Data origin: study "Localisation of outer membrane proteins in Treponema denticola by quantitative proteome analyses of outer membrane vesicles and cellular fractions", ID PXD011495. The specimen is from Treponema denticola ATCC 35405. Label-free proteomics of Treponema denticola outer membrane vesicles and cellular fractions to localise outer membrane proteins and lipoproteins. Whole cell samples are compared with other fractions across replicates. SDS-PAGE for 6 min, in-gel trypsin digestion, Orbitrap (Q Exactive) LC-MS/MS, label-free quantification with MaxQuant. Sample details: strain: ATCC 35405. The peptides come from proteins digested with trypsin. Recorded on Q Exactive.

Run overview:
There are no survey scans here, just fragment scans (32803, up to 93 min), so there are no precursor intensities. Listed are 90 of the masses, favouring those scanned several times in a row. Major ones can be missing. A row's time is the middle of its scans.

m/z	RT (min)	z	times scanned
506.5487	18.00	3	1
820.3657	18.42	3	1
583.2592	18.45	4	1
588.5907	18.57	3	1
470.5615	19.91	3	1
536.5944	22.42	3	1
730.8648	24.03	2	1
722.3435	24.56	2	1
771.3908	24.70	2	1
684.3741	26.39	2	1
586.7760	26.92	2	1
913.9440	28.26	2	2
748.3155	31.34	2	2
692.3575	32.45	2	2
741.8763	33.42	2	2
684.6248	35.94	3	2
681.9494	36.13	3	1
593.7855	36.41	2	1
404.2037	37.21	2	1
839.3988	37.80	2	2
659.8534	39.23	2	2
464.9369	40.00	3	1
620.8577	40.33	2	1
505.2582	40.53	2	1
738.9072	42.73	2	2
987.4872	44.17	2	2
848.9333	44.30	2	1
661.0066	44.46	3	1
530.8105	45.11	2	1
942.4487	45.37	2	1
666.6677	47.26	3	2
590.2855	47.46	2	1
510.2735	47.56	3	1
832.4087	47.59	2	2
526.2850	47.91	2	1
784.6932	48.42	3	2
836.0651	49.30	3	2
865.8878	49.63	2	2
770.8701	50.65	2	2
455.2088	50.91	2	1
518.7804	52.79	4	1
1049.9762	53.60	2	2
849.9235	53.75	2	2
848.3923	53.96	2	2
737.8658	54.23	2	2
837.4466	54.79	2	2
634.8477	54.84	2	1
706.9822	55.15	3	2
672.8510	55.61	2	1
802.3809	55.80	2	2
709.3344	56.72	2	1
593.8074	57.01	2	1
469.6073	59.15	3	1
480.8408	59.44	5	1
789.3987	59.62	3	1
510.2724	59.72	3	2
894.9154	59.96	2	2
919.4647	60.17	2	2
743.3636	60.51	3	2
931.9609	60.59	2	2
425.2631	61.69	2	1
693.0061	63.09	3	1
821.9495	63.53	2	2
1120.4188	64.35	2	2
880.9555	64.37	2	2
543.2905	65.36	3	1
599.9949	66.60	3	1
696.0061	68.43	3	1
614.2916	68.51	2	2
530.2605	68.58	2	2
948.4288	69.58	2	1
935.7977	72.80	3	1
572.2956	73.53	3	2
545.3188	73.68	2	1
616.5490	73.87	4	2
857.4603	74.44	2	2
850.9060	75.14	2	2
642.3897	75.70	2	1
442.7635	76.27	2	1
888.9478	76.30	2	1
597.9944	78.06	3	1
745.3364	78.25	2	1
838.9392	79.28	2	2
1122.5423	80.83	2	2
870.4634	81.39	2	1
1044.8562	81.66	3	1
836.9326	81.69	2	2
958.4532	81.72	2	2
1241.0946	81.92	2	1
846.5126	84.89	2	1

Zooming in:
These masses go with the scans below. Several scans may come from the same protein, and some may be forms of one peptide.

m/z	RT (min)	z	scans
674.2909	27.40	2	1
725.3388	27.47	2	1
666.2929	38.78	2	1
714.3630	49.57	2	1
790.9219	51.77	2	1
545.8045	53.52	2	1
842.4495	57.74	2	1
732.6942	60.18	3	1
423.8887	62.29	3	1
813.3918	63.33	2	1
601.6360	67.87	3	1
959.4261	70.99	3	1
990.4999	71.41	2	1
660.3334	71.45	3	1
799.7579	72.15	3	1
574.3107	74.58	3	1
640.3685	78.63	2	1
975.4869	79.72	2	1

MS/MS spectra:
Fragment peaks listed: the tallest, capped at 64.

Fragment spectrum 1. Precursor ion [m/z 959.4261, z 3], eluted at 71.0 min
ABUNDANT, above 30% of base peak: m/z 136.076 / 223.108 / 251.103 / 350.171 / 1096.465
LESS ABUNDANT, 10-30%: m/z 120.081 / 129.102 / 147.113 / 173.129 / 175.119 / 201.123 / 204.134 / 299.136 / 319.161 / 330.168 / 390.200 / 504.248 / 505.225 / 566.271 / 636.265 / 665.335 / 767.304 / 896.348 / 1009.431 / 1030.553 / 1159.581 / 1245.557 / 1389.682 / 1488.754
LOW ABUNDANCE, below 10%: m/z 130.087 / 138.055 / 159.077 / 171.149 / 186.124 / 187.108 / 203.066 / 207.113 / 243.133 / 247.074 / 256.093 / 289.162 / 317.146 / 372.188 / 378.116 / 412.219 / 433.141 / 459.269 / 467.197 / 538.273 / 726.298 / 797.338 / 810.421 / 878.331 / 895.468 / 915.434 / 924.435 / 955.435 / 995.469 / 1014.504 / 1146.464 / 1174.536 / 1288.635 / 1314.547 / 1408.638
Labelled peaks:
147.113,y1
204.134,y2
319.161,y3
390.200,y4
505.225,y5
636.265,y6
767.304,y7
896.348,y8
1009.431,y9
1096.465,y10
251.103,b2
350.171,b3
915.434,b8
1014.504,b9
1174.536,b10
1245.557,b11
1408.638,b12
129.102,y1-18
130.087,y1-17
186.124,y2-18
187.108,y2-17
372.188,y4-18
878.331,y8-18
726.298,y14-17(2+)
223.108,a2
173.129,internal VT-28
201.123,internal VT
203.066,internal DS
243.133,internal IE
247.074,internal MD
330.168,internal SIE
378.116,internal MMD
433.141,internal MDAD
467.197,internal TNNH
136.076,immonium Y
Plausible peptides: {"SYVVTNNHVC[Carbamidomethyl]AYADSVSIEMMDADGK": "almost certain"}
Source protein: Conserved domain protein (TDE_0752, Q73PP5)
Likely also present: SASAIVTEEGC[Carbamidomethyl]QLLAVNR/2 at m/z 959.49, with b2 159.077, y1 175.119, y2 289.162, b4 317.146, y4 459.269, y9 1030.553, y10 1159.581, y11 1288.635, y12 1389.682, y13 1488.754

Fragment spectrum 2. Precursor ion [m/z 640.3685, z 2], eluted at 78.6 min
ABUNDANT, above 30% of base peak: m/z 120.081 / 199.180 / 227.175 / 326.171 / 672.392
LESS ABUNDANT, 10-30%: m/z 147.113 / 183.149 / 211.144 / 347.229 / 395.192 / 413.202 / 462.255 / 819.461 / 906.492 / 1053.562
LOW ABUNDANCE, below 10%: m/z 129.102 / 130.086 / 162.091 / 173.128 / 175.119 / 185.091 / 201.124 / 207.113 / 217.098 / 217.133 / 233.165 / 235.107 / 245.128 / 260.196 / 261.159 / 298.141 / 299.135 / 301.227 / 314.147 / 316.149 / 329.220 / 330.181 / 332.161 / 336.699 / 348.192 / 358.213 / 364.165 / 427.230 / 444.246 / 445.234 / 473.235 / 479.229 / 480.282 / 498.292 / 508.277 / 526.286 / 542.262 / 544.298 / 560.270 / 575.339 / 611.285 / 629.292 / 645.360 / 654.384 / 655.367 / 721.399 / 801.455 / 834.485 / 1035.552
Labelled peaks:
147.113,y1
260.196,y2
347.229,y3
462.255,y4
575.339,y5
672.392,y6
336.699,y6(2+)
819.461,y7
906.492,y8
1053.562,y9
227.175,b2
129.102,y1-18
130.086,y1-17
329.220,y3-18
444.246,y4-18
445.234,y4-17
654.384,y6-18
655.367,y6-17
801.455,y7-18
1035.552,y9-18
199.180,a2
173.128,internal SL-28
183.149,internal PI-28
201.124,internal SL
207.113,internal FS-28
211.144,internal PI
217.098,internal FS-18
217.133,internal FP-28
233.165,internal IF-28
235.107,internal FS
245.128,internal FP
261.159,internal IF
298.141,internal IDS-18
316.149,internal IDS
326.171,internal PID
330.181,internal IFS-18
332.161,internal SFP
348.192,internal IFS
358.213,internal FPI
413.202,internal PIDS
479.229,internal FSFP
526.286,internal PIDSL
120.081,immonium F
Plausible peptides: {"IIFSFPIDSLK": "almost certain"}
Source protein: Conserved domain protein (TDE_0752, Q73PP5)

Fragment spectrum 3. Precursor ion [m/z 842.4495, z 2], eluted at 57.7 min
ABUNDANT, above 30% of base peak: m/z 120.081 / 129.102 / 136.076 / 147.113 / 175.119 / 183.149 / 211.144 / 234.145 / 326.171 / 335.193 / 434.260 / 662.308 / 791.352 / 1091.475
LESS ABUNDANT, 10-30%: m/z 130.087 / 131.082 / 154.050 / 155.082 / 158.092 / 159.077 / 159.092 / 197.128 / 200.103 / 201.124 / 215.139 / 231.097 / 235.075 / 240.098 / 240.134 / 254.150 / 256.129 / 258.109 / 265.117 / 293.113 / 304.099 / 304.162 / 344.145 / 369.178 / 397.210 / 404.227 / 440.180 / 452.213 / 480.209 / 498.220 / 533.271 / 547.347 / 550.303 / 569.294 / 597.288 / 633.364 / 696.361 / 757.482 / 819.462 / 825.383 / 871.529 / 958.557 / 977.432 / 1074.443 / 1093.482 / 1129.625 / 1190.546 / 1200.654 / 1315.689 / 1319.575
Labelled peaks:
147.113,y1
234.145,y2
335.193,y3
434.260,y4
547.347,y5
757.482,y7
871.529,y9
958.557,y10
1129.625,y12
1200.654,y13
1315.689,y14
159.077,b2
256.129,b3
129.102,y1-18
130.087,y1-17
131.082,a2
326.171,internal PID
397.210,internal APID
Plausible peptides: {"SAPIDAGNSGGPLLVTSK": "almost certain"}
Source protein: Conserved domain protein (TDE_0752, Q73PP5)

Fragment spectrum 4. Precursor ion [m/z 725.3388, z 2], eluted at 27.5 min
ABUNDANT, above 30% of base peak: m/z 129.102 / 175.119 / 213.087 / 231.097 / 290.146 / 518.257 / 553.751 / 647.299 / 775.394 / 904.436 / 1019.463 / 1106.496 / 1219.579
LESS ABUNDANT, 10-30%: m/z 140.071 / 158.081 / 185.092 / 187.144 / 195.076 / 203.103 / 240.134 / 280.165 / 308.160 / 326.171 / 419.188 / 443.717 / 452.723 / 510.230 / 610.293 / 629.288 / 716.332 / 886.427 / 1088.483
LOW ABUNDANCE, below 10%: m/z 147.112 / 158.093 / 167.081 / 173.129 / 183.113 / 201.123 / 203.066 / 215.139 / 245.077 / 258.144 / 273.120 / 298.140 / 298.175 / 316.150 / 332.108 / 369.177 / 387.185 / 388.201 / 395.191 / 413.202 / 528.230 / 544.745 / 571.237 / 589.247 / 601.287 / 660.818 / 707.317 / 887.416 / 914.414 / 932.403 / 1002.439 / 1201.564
Labelled peaks:
175.119,y1
290.146,y2
419.188,y3
518.257,y4
647.299,y5
775.394,y6
388.201,y6(2+)
904.436,y7
452.723,y7(2+)
1019.463,y8
510.230,y8(2+)
1106.496,y9
553.751,y9(2+)
1219.579,y10
610.293,y10(2+)
660.818,y11(2+)
231.097,b2
158.093,y1-17
273.120,y2-17
629.288,y5-18
886.427,y7-18
887.416,y7-17
443.717,y7-18(2+)
1002.439,y8-17
1088.483,y9-18
544.745,y9-18(2+)
1201.564,y10-18
601.287,y10-18(2+)
213.087,b2-18
326.171,b3-18
413.202,b4-18
528.230,b5-18
914.414,b8-18
203.103,a2
716.332,prec-18(2+)
173.129,internal LS-28
183.113,internal LS-18
187.144,internal TL-28
201.123,internal LS
203.066,internal SD
215.139,internal TL
240.134,internal EK-18
245.077,internal DE
258.144,internal EK
298.140,internal LSD-18
316.150,internal LSD
332.108,internal SDE
369.177,internal EKE-18
387.185,internal EKE
Plausible peptides: {"ETLSDEKEVEDR": "almost certain"}
Source protein: Conserved domain protein (TDE_0752, Q73PP5)

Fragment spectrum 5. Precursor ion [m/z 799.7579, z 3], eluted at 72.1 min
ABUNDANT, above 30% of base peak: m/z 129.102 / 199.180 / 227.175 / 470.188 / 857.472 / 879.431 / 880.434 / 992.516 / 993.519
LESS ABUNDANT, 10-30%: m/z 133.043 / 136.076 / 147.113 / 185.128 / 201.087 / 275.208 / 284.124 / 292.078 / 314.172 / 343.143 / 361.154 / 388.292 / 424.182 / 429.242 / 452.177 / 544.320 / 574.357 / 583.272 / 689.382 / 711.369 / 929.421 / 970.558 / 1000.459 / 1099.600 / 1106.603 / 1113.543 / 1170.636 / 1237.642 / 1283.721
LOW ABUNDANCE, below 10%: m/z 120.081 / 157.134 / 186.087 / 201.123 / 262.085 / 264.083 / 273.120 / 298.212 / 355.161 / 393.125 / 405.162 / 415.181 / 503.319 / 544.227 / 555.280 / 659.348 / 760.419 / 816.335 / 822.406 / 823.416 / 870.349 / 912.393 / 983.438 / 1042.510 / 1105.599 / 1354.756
Labelled peaks:
147.113,y1
275.208,y2
388.292,y3
503.319,y4
574.357,y5
689.382,y6
760.419,y7
857.472,y8
429.242,y8(2+)
970.558,y9
1099.600,y10
1170.636,y11
1283.721,y12
1354.756,y13
227.175,b2
298.212,b3
929.421,b9
1042.510,b10
1113.543,b11
129.102,y1-18
912.393,b9-17
199.180,a2
157.134,internal IA-28
185.128,internal IA
186.087,internal AN
201.087,internal AE
273.120,internal ANS
284.124,internal PAD
314.172,internal IAE
355.161,internal PADA
415.181,internal DDLA
470.188,internal PADAD
583.272,internal PADADI
Plausible peptides: {"IIANSAEDDLAIAEIPADADIKK as its M+1 isotope": "almost certain"}
Source protein: Conserved domain protein (TDE_0752, Q73PP5)

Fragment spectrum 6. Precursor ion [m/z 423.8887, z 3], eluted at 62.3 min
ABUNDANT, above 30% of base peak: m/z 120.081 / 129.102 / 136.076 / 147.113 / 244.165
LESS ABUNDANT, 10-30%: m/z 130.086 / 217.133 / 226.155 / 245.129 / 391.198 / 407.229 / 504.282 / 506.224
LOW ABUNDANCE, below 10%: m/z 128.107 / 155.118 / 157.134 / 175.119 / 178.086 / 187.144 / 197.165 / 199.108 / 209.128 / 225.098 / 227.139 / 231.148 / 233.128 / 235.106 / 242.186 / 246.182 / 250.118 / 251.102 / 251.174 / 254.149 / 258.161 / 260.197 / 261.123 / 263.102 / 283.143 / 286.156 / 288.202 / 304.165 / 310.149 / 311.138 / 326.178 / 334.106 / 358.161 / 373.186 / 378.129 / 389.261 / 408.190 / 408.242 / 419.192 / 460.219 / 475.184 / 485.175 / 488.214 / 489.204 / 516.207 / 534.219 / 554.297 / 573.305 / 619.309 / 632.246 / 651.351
Labelled peaks:
147.113,y1
244.165,y2
407.229,y3
554.297,y4
651.351,y5
326.178,y5(2+)
242.186,b2
504.282,b4
619.309,b5
129.102,y1-18
130.086,y1-17
226.155,y2-18
227.139,y2-17
506.224,y8-17(2+)
217.133,internal PF-28
233.128,internal YP-28
235.106,internal FD-28
245.129,internal PF
261.123,internal YP
263.102,internal FD
283.143,internal FY-28
311.138,internal FY
378.129,internal FDD
391.198,internal KFD
408.190,internal PFY
475.184,internal FDDP
120.081,immonium F
136.076,immonium Y
Plausible peptides: {"IKFDDPFYPK": "almost certain"}
Source protein: Conserved domain protein (TDE_0752, Q73PP5)

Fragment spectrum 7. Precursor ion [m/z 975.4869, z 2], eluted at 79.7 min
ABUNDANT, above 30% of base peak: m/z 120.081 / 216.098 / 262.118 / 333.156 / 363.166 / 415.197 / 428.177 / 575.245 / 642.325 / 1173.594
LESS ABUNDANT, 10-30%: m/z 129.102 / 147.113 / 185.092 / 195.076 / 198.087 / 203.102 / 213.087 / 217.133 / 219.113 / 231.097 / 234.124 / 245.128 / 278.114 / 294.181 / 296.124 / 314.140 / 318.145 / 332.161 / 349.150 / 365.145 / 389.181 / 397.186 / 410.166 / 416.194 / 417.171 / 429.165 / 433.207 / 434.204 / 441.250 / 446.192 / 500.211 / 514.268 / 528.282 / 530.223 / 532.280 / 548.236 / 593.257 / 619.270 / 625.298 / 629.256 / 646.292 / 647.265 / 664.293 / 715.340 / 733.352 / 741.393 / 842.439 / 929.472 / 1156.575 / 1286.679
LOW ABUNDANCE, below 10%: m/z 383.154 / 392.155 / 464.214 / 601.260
Labelled peaks:
147.113,y1
294.181,y2
441.250,y3
528.282,y4
642.325,y5
741.393,y6
842.439,y7
929.472,y8
1173.594,y10
1286.679,y11
231.097,b2
446.192,b4
593.257,b5
664.293,b6
129.102,y1-18
625.298,y5-17
1156.575,y10-17
213.087,b2-18
428.177,b4-18
429.165,b4-17
575.245,b5-18
647.265,b6-17
203.102,a2
198.087,internal TN-18
216.098,internal TN
217.133,internal PF-28
219.113,internal FA
234.124,internal NF-28
245.128,internal PF
262.118,internal NF
332.161,internal PFS
333.156,internal NFA
349.150,internal NSF
363.166,internal TNF
433.207,internal PFST
434.204,internal TNFA
464.214,internal TTNF
532.280,internal PFSTV
120.081,immonium F
Plausible peptides: {"ETTNFAIPFSTVNSFFK": "almost certain"}
Source protein: Conserved domain protein (TDE_0752, Q73PP5)

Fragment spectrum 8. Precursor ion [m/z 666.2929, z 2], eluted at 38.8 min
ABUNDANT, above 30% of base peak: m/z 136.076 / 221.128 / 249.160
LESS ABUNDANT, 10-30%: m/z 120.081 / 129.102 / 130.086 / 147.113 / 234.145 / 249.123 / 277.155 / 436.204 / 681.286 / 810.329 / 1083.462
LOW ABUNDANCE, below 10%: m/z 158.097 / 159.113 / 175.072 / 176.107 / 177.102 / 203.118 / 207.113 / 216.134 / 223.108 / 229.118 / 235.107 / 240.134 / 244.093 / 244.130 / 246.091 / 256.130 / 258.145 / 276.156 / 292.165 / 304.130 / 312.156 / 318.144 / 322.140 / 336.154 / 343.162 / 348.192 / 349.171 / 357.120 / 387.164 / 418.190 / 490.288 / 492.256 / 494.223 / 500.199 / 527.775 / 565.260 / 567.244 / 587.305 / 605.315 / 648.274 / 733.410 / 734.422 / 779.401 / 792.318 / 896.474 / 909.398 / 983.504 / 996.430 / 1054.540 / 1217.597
Labelled peaks:
147.113,y1
234.145,y2
349.171,y3
436.204,y4
567.244,y5
681.286,y6
810.329,y7
909.398,y8
996.430,y9
1083.462,y10
249.123,b2
336.154,b3
129.102,y1-18
130.086,y1-17
216.134,y2-18
418.190,y4-18
792.318,y7-18
318.144,b3-18
221.128,a2
175.072,internal SS
207.113,internal FS-28
229.118,internal VE
235.107,internal FS
244.093,internal EN
246.091,internal NM
304.130,internal FSS-18
322.140,internal FSS
343.162,internal VEN
120.081,immonium F
Plausible peptides: {"TFSSVENMSDSK": "almost certain"}
Source protein: Conserved domain protein (TDE_0752, Q73PP5)

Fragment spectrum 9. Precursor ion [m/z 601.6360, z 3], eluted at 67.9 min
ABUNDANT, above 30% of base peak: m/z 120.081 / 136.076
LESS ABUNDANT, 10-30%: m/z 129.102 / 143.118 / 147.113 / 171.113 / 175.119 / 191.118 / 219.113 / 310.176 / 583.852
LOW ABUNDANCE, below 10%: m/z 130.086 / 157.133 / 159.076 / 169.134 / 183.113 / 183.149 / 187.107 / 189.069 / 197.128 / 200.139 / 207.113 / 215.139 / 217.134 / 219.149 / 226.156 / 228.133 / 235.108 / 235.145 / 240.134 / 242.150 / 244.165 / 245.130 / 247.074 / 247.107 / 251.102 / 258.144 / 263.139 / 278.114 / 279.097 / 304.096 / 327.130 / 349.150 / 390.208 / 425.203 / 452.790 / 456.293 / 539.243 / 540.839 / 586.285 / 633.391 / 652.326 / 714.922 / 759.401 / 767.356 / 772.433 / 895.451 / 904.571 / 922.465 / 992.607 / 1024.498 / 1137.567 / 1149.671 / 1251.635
Labelled peaks:
147.113,y1
310.176,y2
425.203,y3
539.243,y4
652.326,y5
767.356,y6
895.451,y7
1024.498,y8
219.113,b2
129.102,y1-18
130.086,y1-17
191.118,a2
143.118,internal AV-28
171.113,internal AV
200.139,internal NL-28
207.113,internal AY-28
228.133,internal NL
235.108,internal AY
240.134,internal EK-18
242.150,internal AVA
251.102,internal DY-28
258.144,internal EK
278.114,internal YN
279.097,internal DY
349.150,internal AYN
120.081,immonium F
136.076,immonium Y
Plausible peptides: {"FAVAYNLEKDINDYK": "almost certain"}
Source protein: Conserved domain protein (TDE_0752, Q73PP5)

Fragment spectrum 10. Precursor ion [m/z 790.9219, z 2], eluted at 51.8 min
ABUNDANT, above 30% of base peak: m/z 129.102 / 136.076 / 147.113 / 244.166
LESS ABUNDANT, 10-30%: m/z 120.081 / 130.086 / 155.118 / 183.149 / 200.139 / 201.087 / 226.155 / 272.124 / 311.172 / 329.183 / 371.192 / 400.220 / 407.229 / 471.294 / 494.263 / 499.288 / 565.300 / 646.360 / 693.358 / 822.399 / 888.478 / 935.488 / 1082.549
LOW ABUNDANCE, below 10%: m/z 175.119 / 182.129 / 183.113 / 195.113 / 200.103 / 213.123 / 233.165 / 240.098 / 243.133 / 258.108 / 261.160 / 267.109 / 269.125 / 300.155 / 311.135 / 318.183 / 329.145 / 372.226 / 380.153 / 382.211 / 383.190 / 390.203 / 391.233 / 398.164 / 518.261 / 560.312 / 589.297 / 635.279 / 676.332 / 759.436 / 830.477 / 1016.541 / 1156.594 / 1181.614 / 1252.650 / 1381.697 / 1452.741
Labelled peaks:
147.113,y1
244.166,y2
407.229,y3
494.263,y4
565.300,y5
693.358,y6
822.399,y7
935.488,y8
1082.549,y9
1181.614,y10
1252.650,y11
1381.697,y12
1452.741,y13
200.139,b2
329.183,b3
400.220,b4
499.288,b5
646.360,b6
759.436,b7
888.478,b8
1016.541,b9
129.102,y1-18
130.086,y1-17
226.155,y2-18
390.203,y3-17
676.332,y6-17
182.129,b2-18
183.113,b2-17
311.172,b3-18
382.211,b4-18
383.190,b4-17
1156.594,b11-18
372.226,a4
471.294,a5
200.103,internal QA
201.087,internal AE
233.165,internal FL-28
240.098,internal EQ-18
243.133,internal LE
258.108,internal EQ
261.160,internal FL
272.124,internal AEA
300.155,internal EAV
311.135,internal EQA-18
318.183,internal AVF
329.145,internal EQA
371.192,internal LEQ
518.261,internal FLEQ
120.081,immonium F
136.076,immonium Y
Plausible peptides: {"KAEAVFLEQASYPK": "almost certain"}
Source protein: Conserved domain protein (TDE_0752, Q73PP5)

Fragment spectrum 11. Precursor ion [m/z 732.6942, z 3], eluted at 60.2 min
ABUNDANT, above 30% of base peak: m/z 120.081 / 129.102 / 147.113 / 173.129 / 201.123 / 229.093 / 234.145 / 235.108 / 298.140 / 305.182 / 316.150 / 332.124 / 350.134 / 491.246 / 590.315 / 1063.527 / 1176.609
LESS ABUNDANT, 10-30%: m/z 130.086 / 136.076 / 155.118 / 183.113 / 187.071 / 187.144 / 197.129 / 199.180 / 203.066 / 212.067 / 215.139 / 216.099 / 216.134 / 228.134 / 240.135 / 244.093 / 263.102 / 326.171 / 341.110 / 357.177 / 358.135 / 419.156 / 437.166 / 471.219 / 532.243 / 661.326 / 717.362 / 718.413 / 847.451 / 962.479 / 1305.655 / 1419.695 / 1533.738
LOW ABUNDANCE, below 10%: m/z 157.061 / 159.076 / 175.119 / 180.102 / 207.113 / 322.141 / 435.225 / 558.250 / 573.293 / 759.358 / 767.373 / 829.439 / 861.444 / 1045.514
Labelled peaks:
147.113,y1
234.145,y2
305.182,y3
491.246,y5
590.315,y6
718.413,y7
847.451,y8
962.479,y9
1063.527,y10
1176.609,y11
1305.655,y12
1419.695,y13
1533.738,y14
767.373,y14(2+)
201.123,b2
316.150,b3
129.102,y1-18
130.086,y1-17
216.134,y2-18
573.293,y6-17
829.439,y8-18
1045.514,y10-18
183.113,b2-18
298.140,b3-18
532.243,b5-18
173.129,a2
159.076,internal AS
187.071,internal GE
187.144,internal LT-28
197.129,internal LT-18
203.066,internal SD
207.113,internal FS-28
215.139,internal LT
216.099,internal NE-28
228.134,internal LN
229.093,internal NN
235.108,internal FS
244.093,internal NE
263.102,internal DF
332.124,internal SDF-18
350.134,internal SDF
357.177,internal NEL
358.135,internal NNE
437.166,internal SDFS
471.219,internal LNNE
120.081,immonium F
Plausible peptides: {"ISDFSLNNELTDEKVGEASK": "almost certain"}
Source protein: Conserved domain protein (TDE_0752, Q73PP5)

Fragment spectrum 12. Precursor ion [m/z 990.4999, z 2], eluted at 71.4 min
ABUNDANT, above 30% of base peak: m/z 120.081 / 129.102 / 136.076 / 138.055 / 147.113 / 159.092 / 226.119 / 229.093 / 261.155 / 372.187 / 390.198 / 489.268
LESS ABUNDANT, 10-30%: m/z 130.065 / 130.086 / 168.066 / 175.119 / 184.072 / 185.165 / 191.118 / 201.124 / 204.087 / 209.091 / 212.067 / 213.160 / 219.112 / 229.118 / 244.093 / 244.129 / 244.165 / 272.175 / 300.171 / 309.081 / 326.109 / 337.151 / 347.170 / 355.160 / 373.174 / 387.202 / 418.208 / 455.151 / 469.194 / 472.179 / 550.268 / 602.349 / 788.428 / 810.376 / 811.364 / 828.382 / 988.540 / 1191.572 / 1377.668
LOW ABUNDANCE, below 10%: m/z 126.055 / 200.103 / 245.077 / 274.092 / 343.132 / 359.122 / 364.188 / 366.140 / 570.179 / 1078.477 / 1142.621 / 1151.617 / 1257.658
Labelled peaks:
147.113,y1
261.155,y2
390.198,y3
489.268,y4
602.349,y5
788.428,y6
988.540,y8
1151.617,y9
229.093,b2
343.132,b3
472.179,b4
828.382,b7
1078.477,b9
1191.572,b10
129.102,y1-18
130.086,y1-17
244.129,y2-17
372.187,y3-18
373.174,y3-17
212.067,b2-17
326.109,b3-17
455.151,b4-17
570.179,b5-17
810.376,b7-18
811.364,b7-17
185.165,internal IV-28
201.124,internal SL
213.160,internal IV
229.118,internal VE
244.093,internal NE
245.077,internal ED
272.175,internal LW-28
300.171,internal LW
359.122,internal NED
364.188,internal LYS
387.202,internal SLW
550.268,internal YSLW
136.076,immonium Y
159.092,immonium W
Plausible peptides: {"NNNEDKLYSLWIVENK as its M+1 isotope": "almost certain"}
Source protein: Conserved domain protein (TDE_0752, Q73PP5)

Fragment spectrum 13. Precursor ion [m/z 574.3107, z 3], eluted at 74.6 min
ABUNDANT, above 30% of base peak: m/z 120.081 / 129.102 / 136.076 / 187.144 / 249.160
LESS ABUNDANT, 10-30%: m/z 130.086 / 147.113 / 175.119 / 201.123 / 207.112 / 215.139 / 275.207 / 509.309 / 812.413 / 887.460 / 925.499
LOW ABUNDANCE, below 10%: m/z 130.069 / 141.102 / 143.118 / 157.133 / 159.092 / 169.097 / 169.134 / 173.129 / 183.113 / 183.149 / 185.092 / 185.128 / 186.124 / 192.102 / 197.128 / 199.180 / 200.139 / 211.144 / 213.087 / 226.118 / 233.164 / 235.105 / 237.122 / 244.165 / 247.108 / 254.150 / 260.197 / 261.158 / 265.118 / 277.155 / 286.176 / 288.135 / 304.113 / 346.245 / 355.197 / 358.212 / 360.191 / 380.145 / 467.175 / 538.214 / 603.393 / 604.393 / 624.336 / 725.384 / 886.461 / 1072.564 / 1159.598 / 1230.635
Labelled peaks:
147.113,y1
275.207,y2
346.245,y3
509.309,y4
624.336,y5
725.384,y6
812.413,y7
925.499,y8
1072.564,y9
1159.598,y10
1230.635,y11
277.155,b2
129.102,y1-18
130.086,y1-17
360.191,b3-18
249.160,a2
157.133,internal LA-28
173.129,internal IS-28
183.113,internal IS-18
185.128,internal LA
187.144,internal TL-28
197.128,internal TL-18
200.139,internal AK
201.123,internal IS
207.112,internal SF-28
215.139,internal TL
233.164,internal FI-28
235.105,internal SF
237.122,internal YT-28
247.108,internal YT-18
261.158,internal FI
265.118,internal YT
286.176,internal TLA
304.113,internal STD
380.145,internal TDY
467.175,internal STDY
120.081,immonium F
136.076,immonium Y
Plausible peptides: {"IYTLASFISTDYAKK": "almost certain"}
Source protein: Conserved domain protein (TDE_0752, Q73PP5)

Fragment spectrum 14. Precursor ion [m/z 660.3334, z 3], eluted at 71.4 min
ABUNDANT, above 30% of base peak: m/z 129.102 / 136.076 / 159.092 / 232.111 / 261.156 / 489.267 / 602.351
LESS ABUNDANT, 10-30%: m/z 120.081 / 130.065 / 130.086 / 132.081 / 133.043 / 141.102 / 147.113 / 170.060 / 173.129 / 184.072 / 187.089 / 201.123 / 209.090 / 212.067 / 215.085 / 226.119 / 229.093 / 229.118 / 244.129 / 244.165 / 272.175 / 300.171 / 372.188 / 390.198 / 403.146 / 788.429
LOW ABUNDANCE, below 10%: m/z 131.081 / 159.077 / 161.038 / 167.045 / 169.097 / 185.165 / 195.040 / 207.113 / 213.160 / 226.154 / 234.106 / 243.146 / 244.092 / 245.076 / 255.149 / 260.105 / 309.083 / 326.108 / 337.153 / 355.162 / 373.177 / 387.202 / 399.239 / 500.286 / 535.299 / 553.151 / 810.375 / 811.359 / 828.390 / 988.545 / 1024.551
Labelled peaks:
147.113,y1
261.156,y2
131.081,y2(2+)
390.198,y3
489.267,y4
602.351,y5
788.429,y6
988.545,y8
229.093,b2
828.390,b7
129.102,y1-18
130.086,y1-17
243.146,y2-18
244.129,y2-17
372.188,y3-18
187.089,y3-17(2+)
212.067,b2-17
326.108,b3-17
810.375,b7-18
811.359,b7-17
173.129,internal SL-28
185.165,internal IV-28
201.123,internal SL
213.160,internal IV
229.118,internal VE
244.092,internal NE
245.076,internal ED
272.175,internal LW-28
300.171,internal LW
387.202,internal SLW
399.239,internal WIV
500.286,internal SLWI
136.076,immonium Y
159.092,immonium W
Plausible peptides: {"NNNEDKLYSLWIVENK": "almost certain"}
Source protein: Conserved domain protein (TDE_0752, Q73PP5)

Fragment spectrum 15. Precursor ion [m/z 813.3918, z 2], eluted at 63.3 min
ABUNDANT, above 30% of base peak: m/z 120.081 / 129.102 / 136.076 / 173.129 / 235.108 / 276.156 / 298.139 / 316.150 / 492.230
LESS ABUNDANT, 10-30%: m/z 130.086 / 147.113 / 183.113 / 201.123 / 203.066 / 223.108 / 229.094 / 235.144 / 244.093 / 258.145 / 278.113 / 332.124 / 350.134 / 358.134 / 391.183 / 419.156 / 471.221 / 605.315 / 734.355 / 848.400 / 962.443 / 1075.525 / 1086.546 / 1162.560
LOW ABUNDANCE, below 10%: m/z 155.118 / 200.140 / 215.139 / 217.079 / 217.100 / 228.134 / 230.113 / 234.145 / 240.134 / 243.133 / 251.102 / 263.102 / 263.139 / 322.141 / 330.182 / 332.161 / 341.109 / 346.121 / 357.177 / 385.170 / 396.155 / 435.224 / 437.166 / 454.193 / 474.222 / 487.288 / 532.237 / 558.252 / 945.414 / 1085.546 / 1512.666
Labelled peaks:
147.113,y1
276.156,y2
391.183,y3
492.230,y4
605.315,y5
734.355,y6
848.400,y7
962.443,y8
1075.525,y9
1162.560,y10
201.123,b2
316.150,b3
129.102,y1-18
130.086,y1-17
258.145,y2-18
474.222,y4-18
945.414,y8-17
183.113,b2-18
298.139,b3-18
532.237,b5-18
173.129,a2
200.140,internal LN-28
203.066,internal SD
215.139,internal LT
228.134,internal LN
229.094,internal NN
235.108,internal FS
243.133,internal EL
244.093,internal NE
263.102,internal DF
332.124,internal SDF-18
350.134,internal SDF
357.177,internal NEL
358.134,internal NNE
437.166,internal SDFS
471.221,internal LNNE
120.081,immonium F
Plausible peptides: {"ISDFSLNNELTDEK as its M+1 isotope": "almost certain"}
Source protein: Conserved domain protein (TDE_0752, Q73PP5)

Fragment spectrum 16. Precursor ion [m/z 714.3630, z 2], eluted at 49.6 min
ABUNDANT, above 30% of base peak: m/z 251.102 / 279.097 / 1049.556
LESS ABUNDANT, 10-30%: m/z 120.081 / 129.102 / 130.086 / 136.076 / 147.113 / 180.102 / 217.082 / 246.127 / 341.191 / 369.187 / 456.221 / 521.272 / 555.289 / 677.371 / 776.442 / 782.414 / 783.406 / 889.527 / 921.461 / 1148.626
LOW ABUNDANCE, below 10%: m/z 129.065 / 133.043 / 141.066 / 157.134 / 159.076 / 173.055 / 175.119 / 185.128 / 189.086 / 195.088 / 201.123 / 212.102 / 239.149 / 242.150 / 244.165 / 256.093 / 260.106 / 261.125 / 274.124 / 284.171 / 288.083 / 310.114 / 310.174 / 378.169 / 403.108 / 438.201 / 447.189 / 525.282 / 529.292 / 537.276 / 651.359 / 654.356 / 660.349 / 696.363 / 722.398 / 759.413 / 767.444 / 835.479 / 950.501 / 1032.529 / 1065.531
Labelled peaks:
147.113,y1
310.174,y2
521.272,y4
677.371,y5
776.442,y6
889.527,y7
1049.556,y8
525.282,y8(2+)
1148.626,y9
279.097,b2
378.169,b3
129.102,y1-18
130.086,y1-17
660.349,y5-17
759.413,y6-17
1032.529,y8-17
251.102,a2
212.102,internal PN
246.127,internal C[Carbamidomethyl]I-28
260.106,internal VC[Carbamidomethyl]
274.124,internal C[Carbamidomethyl]I
529.292,internal C[Carbamidomethyl]IVR
133.043,immonium C(cam)
136.076,immonium Y
Plausible peptides: {"DYVC[Carbamidomethyl]IVRPNYK as its M+1 isotope": "almost certain"}
Source protein: Conserved domain protein (TDE_0752, Q73PP5)

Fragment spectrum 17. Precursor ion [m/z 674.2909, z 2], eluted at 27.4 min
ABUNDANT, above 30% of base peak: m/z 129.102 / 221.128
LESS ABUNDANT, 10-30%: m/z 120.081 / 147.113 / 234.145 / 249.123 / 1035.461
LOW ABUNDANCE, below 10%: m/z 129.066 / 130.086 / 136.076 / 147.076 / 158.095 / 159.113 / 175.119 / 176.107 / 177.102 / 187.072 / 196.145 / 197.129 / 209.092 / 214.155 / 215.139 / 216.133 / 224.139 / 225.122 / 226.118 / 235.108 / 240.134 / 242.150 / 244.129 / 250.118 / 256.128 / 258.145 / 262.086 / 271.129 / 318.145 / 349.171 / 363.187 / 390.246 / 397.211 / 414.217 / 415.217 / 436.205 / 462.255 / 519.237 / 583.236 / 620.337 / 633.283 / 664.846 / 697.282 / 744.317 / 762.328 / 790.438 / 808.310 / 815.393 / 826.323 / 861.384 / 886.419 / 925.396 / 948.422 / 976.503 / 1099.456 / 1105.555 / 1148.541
Against scan 8, the neutral mass is about 16.00 Da heavier. The peaks in common include scan 8's b2, y1, y2, y3 and y4. Shifted by that mass: that scan's y5 to 583.236, y6 to 697.282, y7 to 826.323, y8 to 925.396, y10 to 1099.456.
Labelled peaks:
147.113,y1
234.145,y2
349.171,y3
436.205,y4
583.236,y5
697.282,y6
826.323,y7
925.396,y8
1099.456,y10
249.123,b2
129.102,y1-18
130.086,y1-17
216.133,y2-18
519.237,y5-64
762.328,y7-64
808.310,y7-18
948.422,y9-64
1035.461,y10-64
318.145,b3-18
633.283,b6-18
221.128,a2
235.108,internal FS
262.086,internal NM[Oxidation]
120.081,immonium F
Plausible peptides: {"TFSSVENM[Oxidation]SDSK": "almost certain"}
Source protein: Conserved domain protein (TDE_0752, Q73PP5)

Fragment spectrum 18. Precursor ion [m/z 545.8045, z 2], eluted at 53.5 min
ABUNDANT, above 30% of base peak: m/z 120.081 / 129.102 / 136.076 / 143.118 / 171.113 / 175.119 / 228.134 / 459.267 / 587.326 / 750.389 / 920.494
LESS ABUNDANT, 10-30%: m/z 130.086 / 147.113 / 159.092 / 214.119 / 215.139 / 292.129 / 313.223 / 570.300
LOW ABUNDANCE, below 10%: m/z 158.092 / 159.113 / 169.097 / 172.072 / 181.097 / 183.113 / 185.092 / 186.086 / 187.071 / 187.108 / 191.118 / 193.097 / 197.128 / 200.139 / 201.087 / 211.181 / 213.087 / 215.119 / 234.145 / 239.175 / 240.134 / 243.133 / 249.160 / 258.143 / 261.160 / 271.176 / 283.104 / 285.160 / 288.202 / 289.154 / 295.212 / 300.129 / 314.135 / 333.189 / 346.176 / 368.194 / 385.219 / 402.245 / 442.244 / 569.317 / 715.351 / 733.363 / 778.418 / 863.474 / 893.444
Labelled peaks:
175.119,y1
288.202,y2
402.245,y3
459.267,y4
587.326,y5
750.389,y6
863.474,y7
920.494,y8
171.113,b2
228.134,b3
158.092,y1-17
271.176,y2-17
385.219,y3-17
442.244,y4-17
570.300,y5-17
733.363,y6-17
143.118,a2
200.139,a3
172.072,internal GN
186.086,internal QG
292.129,internal YQ
300.129,internal QGN
136.076,immonium Y
Plausible peptides: {"GLGLYQGNLR": "almost certain"}
Source protein: Conserved domain protein (TDE_0752, Q73PP5)

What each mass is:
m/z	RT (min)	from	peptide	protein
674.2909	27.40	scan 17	TFSSVENM[Oxidation]SDSK	Conserved domain protein (Q73PP5)
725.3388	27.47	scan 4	ETLSDEKEVEDR	Conserved domain protein (Q73PP5)
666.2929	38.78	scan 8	TFSSVENMSDSK	Conserved domain protein (Q73PP5)
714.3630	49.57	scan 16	DYVC[Carbamidomethyl]IVRPNYK as its M+1 isotope	Conserved domain protein (Q73PP5)
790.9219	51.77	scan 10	KAEAVFLEQASYPK	Conserved domain protein (Q73PP5)
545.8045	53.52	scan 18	GLGLYQGNLR	Conserved domain protein (Q73PP5)
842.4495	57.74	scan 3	SAPIDAGNSGGPLLVTSK	Conserved domain protein (Q73PP5)
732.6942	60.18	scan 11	ISDFSLNNELTDEKVGEASK	Conserved domain protein (Q73PP5)
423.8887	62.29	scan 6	IKFDDPFYPK	Conserved domain protein (Q73PP5)
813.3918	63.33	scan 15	ISDFSLNNELTDEK as its M+1 isotope	Conserved domain protein (Q73PP5)
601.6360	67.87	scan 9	FAVAYNLEKDINDYK	Conserved domain protein (Q73PP5)
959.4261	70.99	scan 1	SYVVTNNHVC[Carbamidomethyl]AYADSVSIEMMDADGK	Conserved domain protein (Q73PP5)
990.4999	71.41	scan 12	NNNEDKLYSLWIVENK as its M+1 isotope	Conserved domain protein (Q73PP5)
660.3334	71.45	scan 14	NNNEDKLYSLWIVENK	Conserved domain protein (Q73PP5)
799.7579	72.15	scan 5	IIANSAEDDLAIAEIPADADIKK as its M+1 isotope	Conserved domain protein (Q73PP5)
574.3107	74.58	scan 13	IYTLASFISTDYAKK	Conserved domain protein (Q73PP5)
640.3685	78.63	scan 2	IIFSFPIDSLK	Conserved domain protein (Q73PP5)
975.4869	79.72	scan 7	ETTNFAIPFSTVNSFFK	Conserved domain protein (Q73PP5)

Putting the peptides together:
- Scans 1, 2, 3, 4, 5, 6, 7, 8, 9, 10, 11, 12, 13, 14, 15, 16, 17 and 18: 16 peptides of Conserved domain protein (TDE_0752, Q73PP5). These scans cover residues 23-33, 81-106, 116-148, 179-188, 196-213, 233-249, 266-291, 295-309, 334-371, 382-397 and 401-420 of its 609 residues.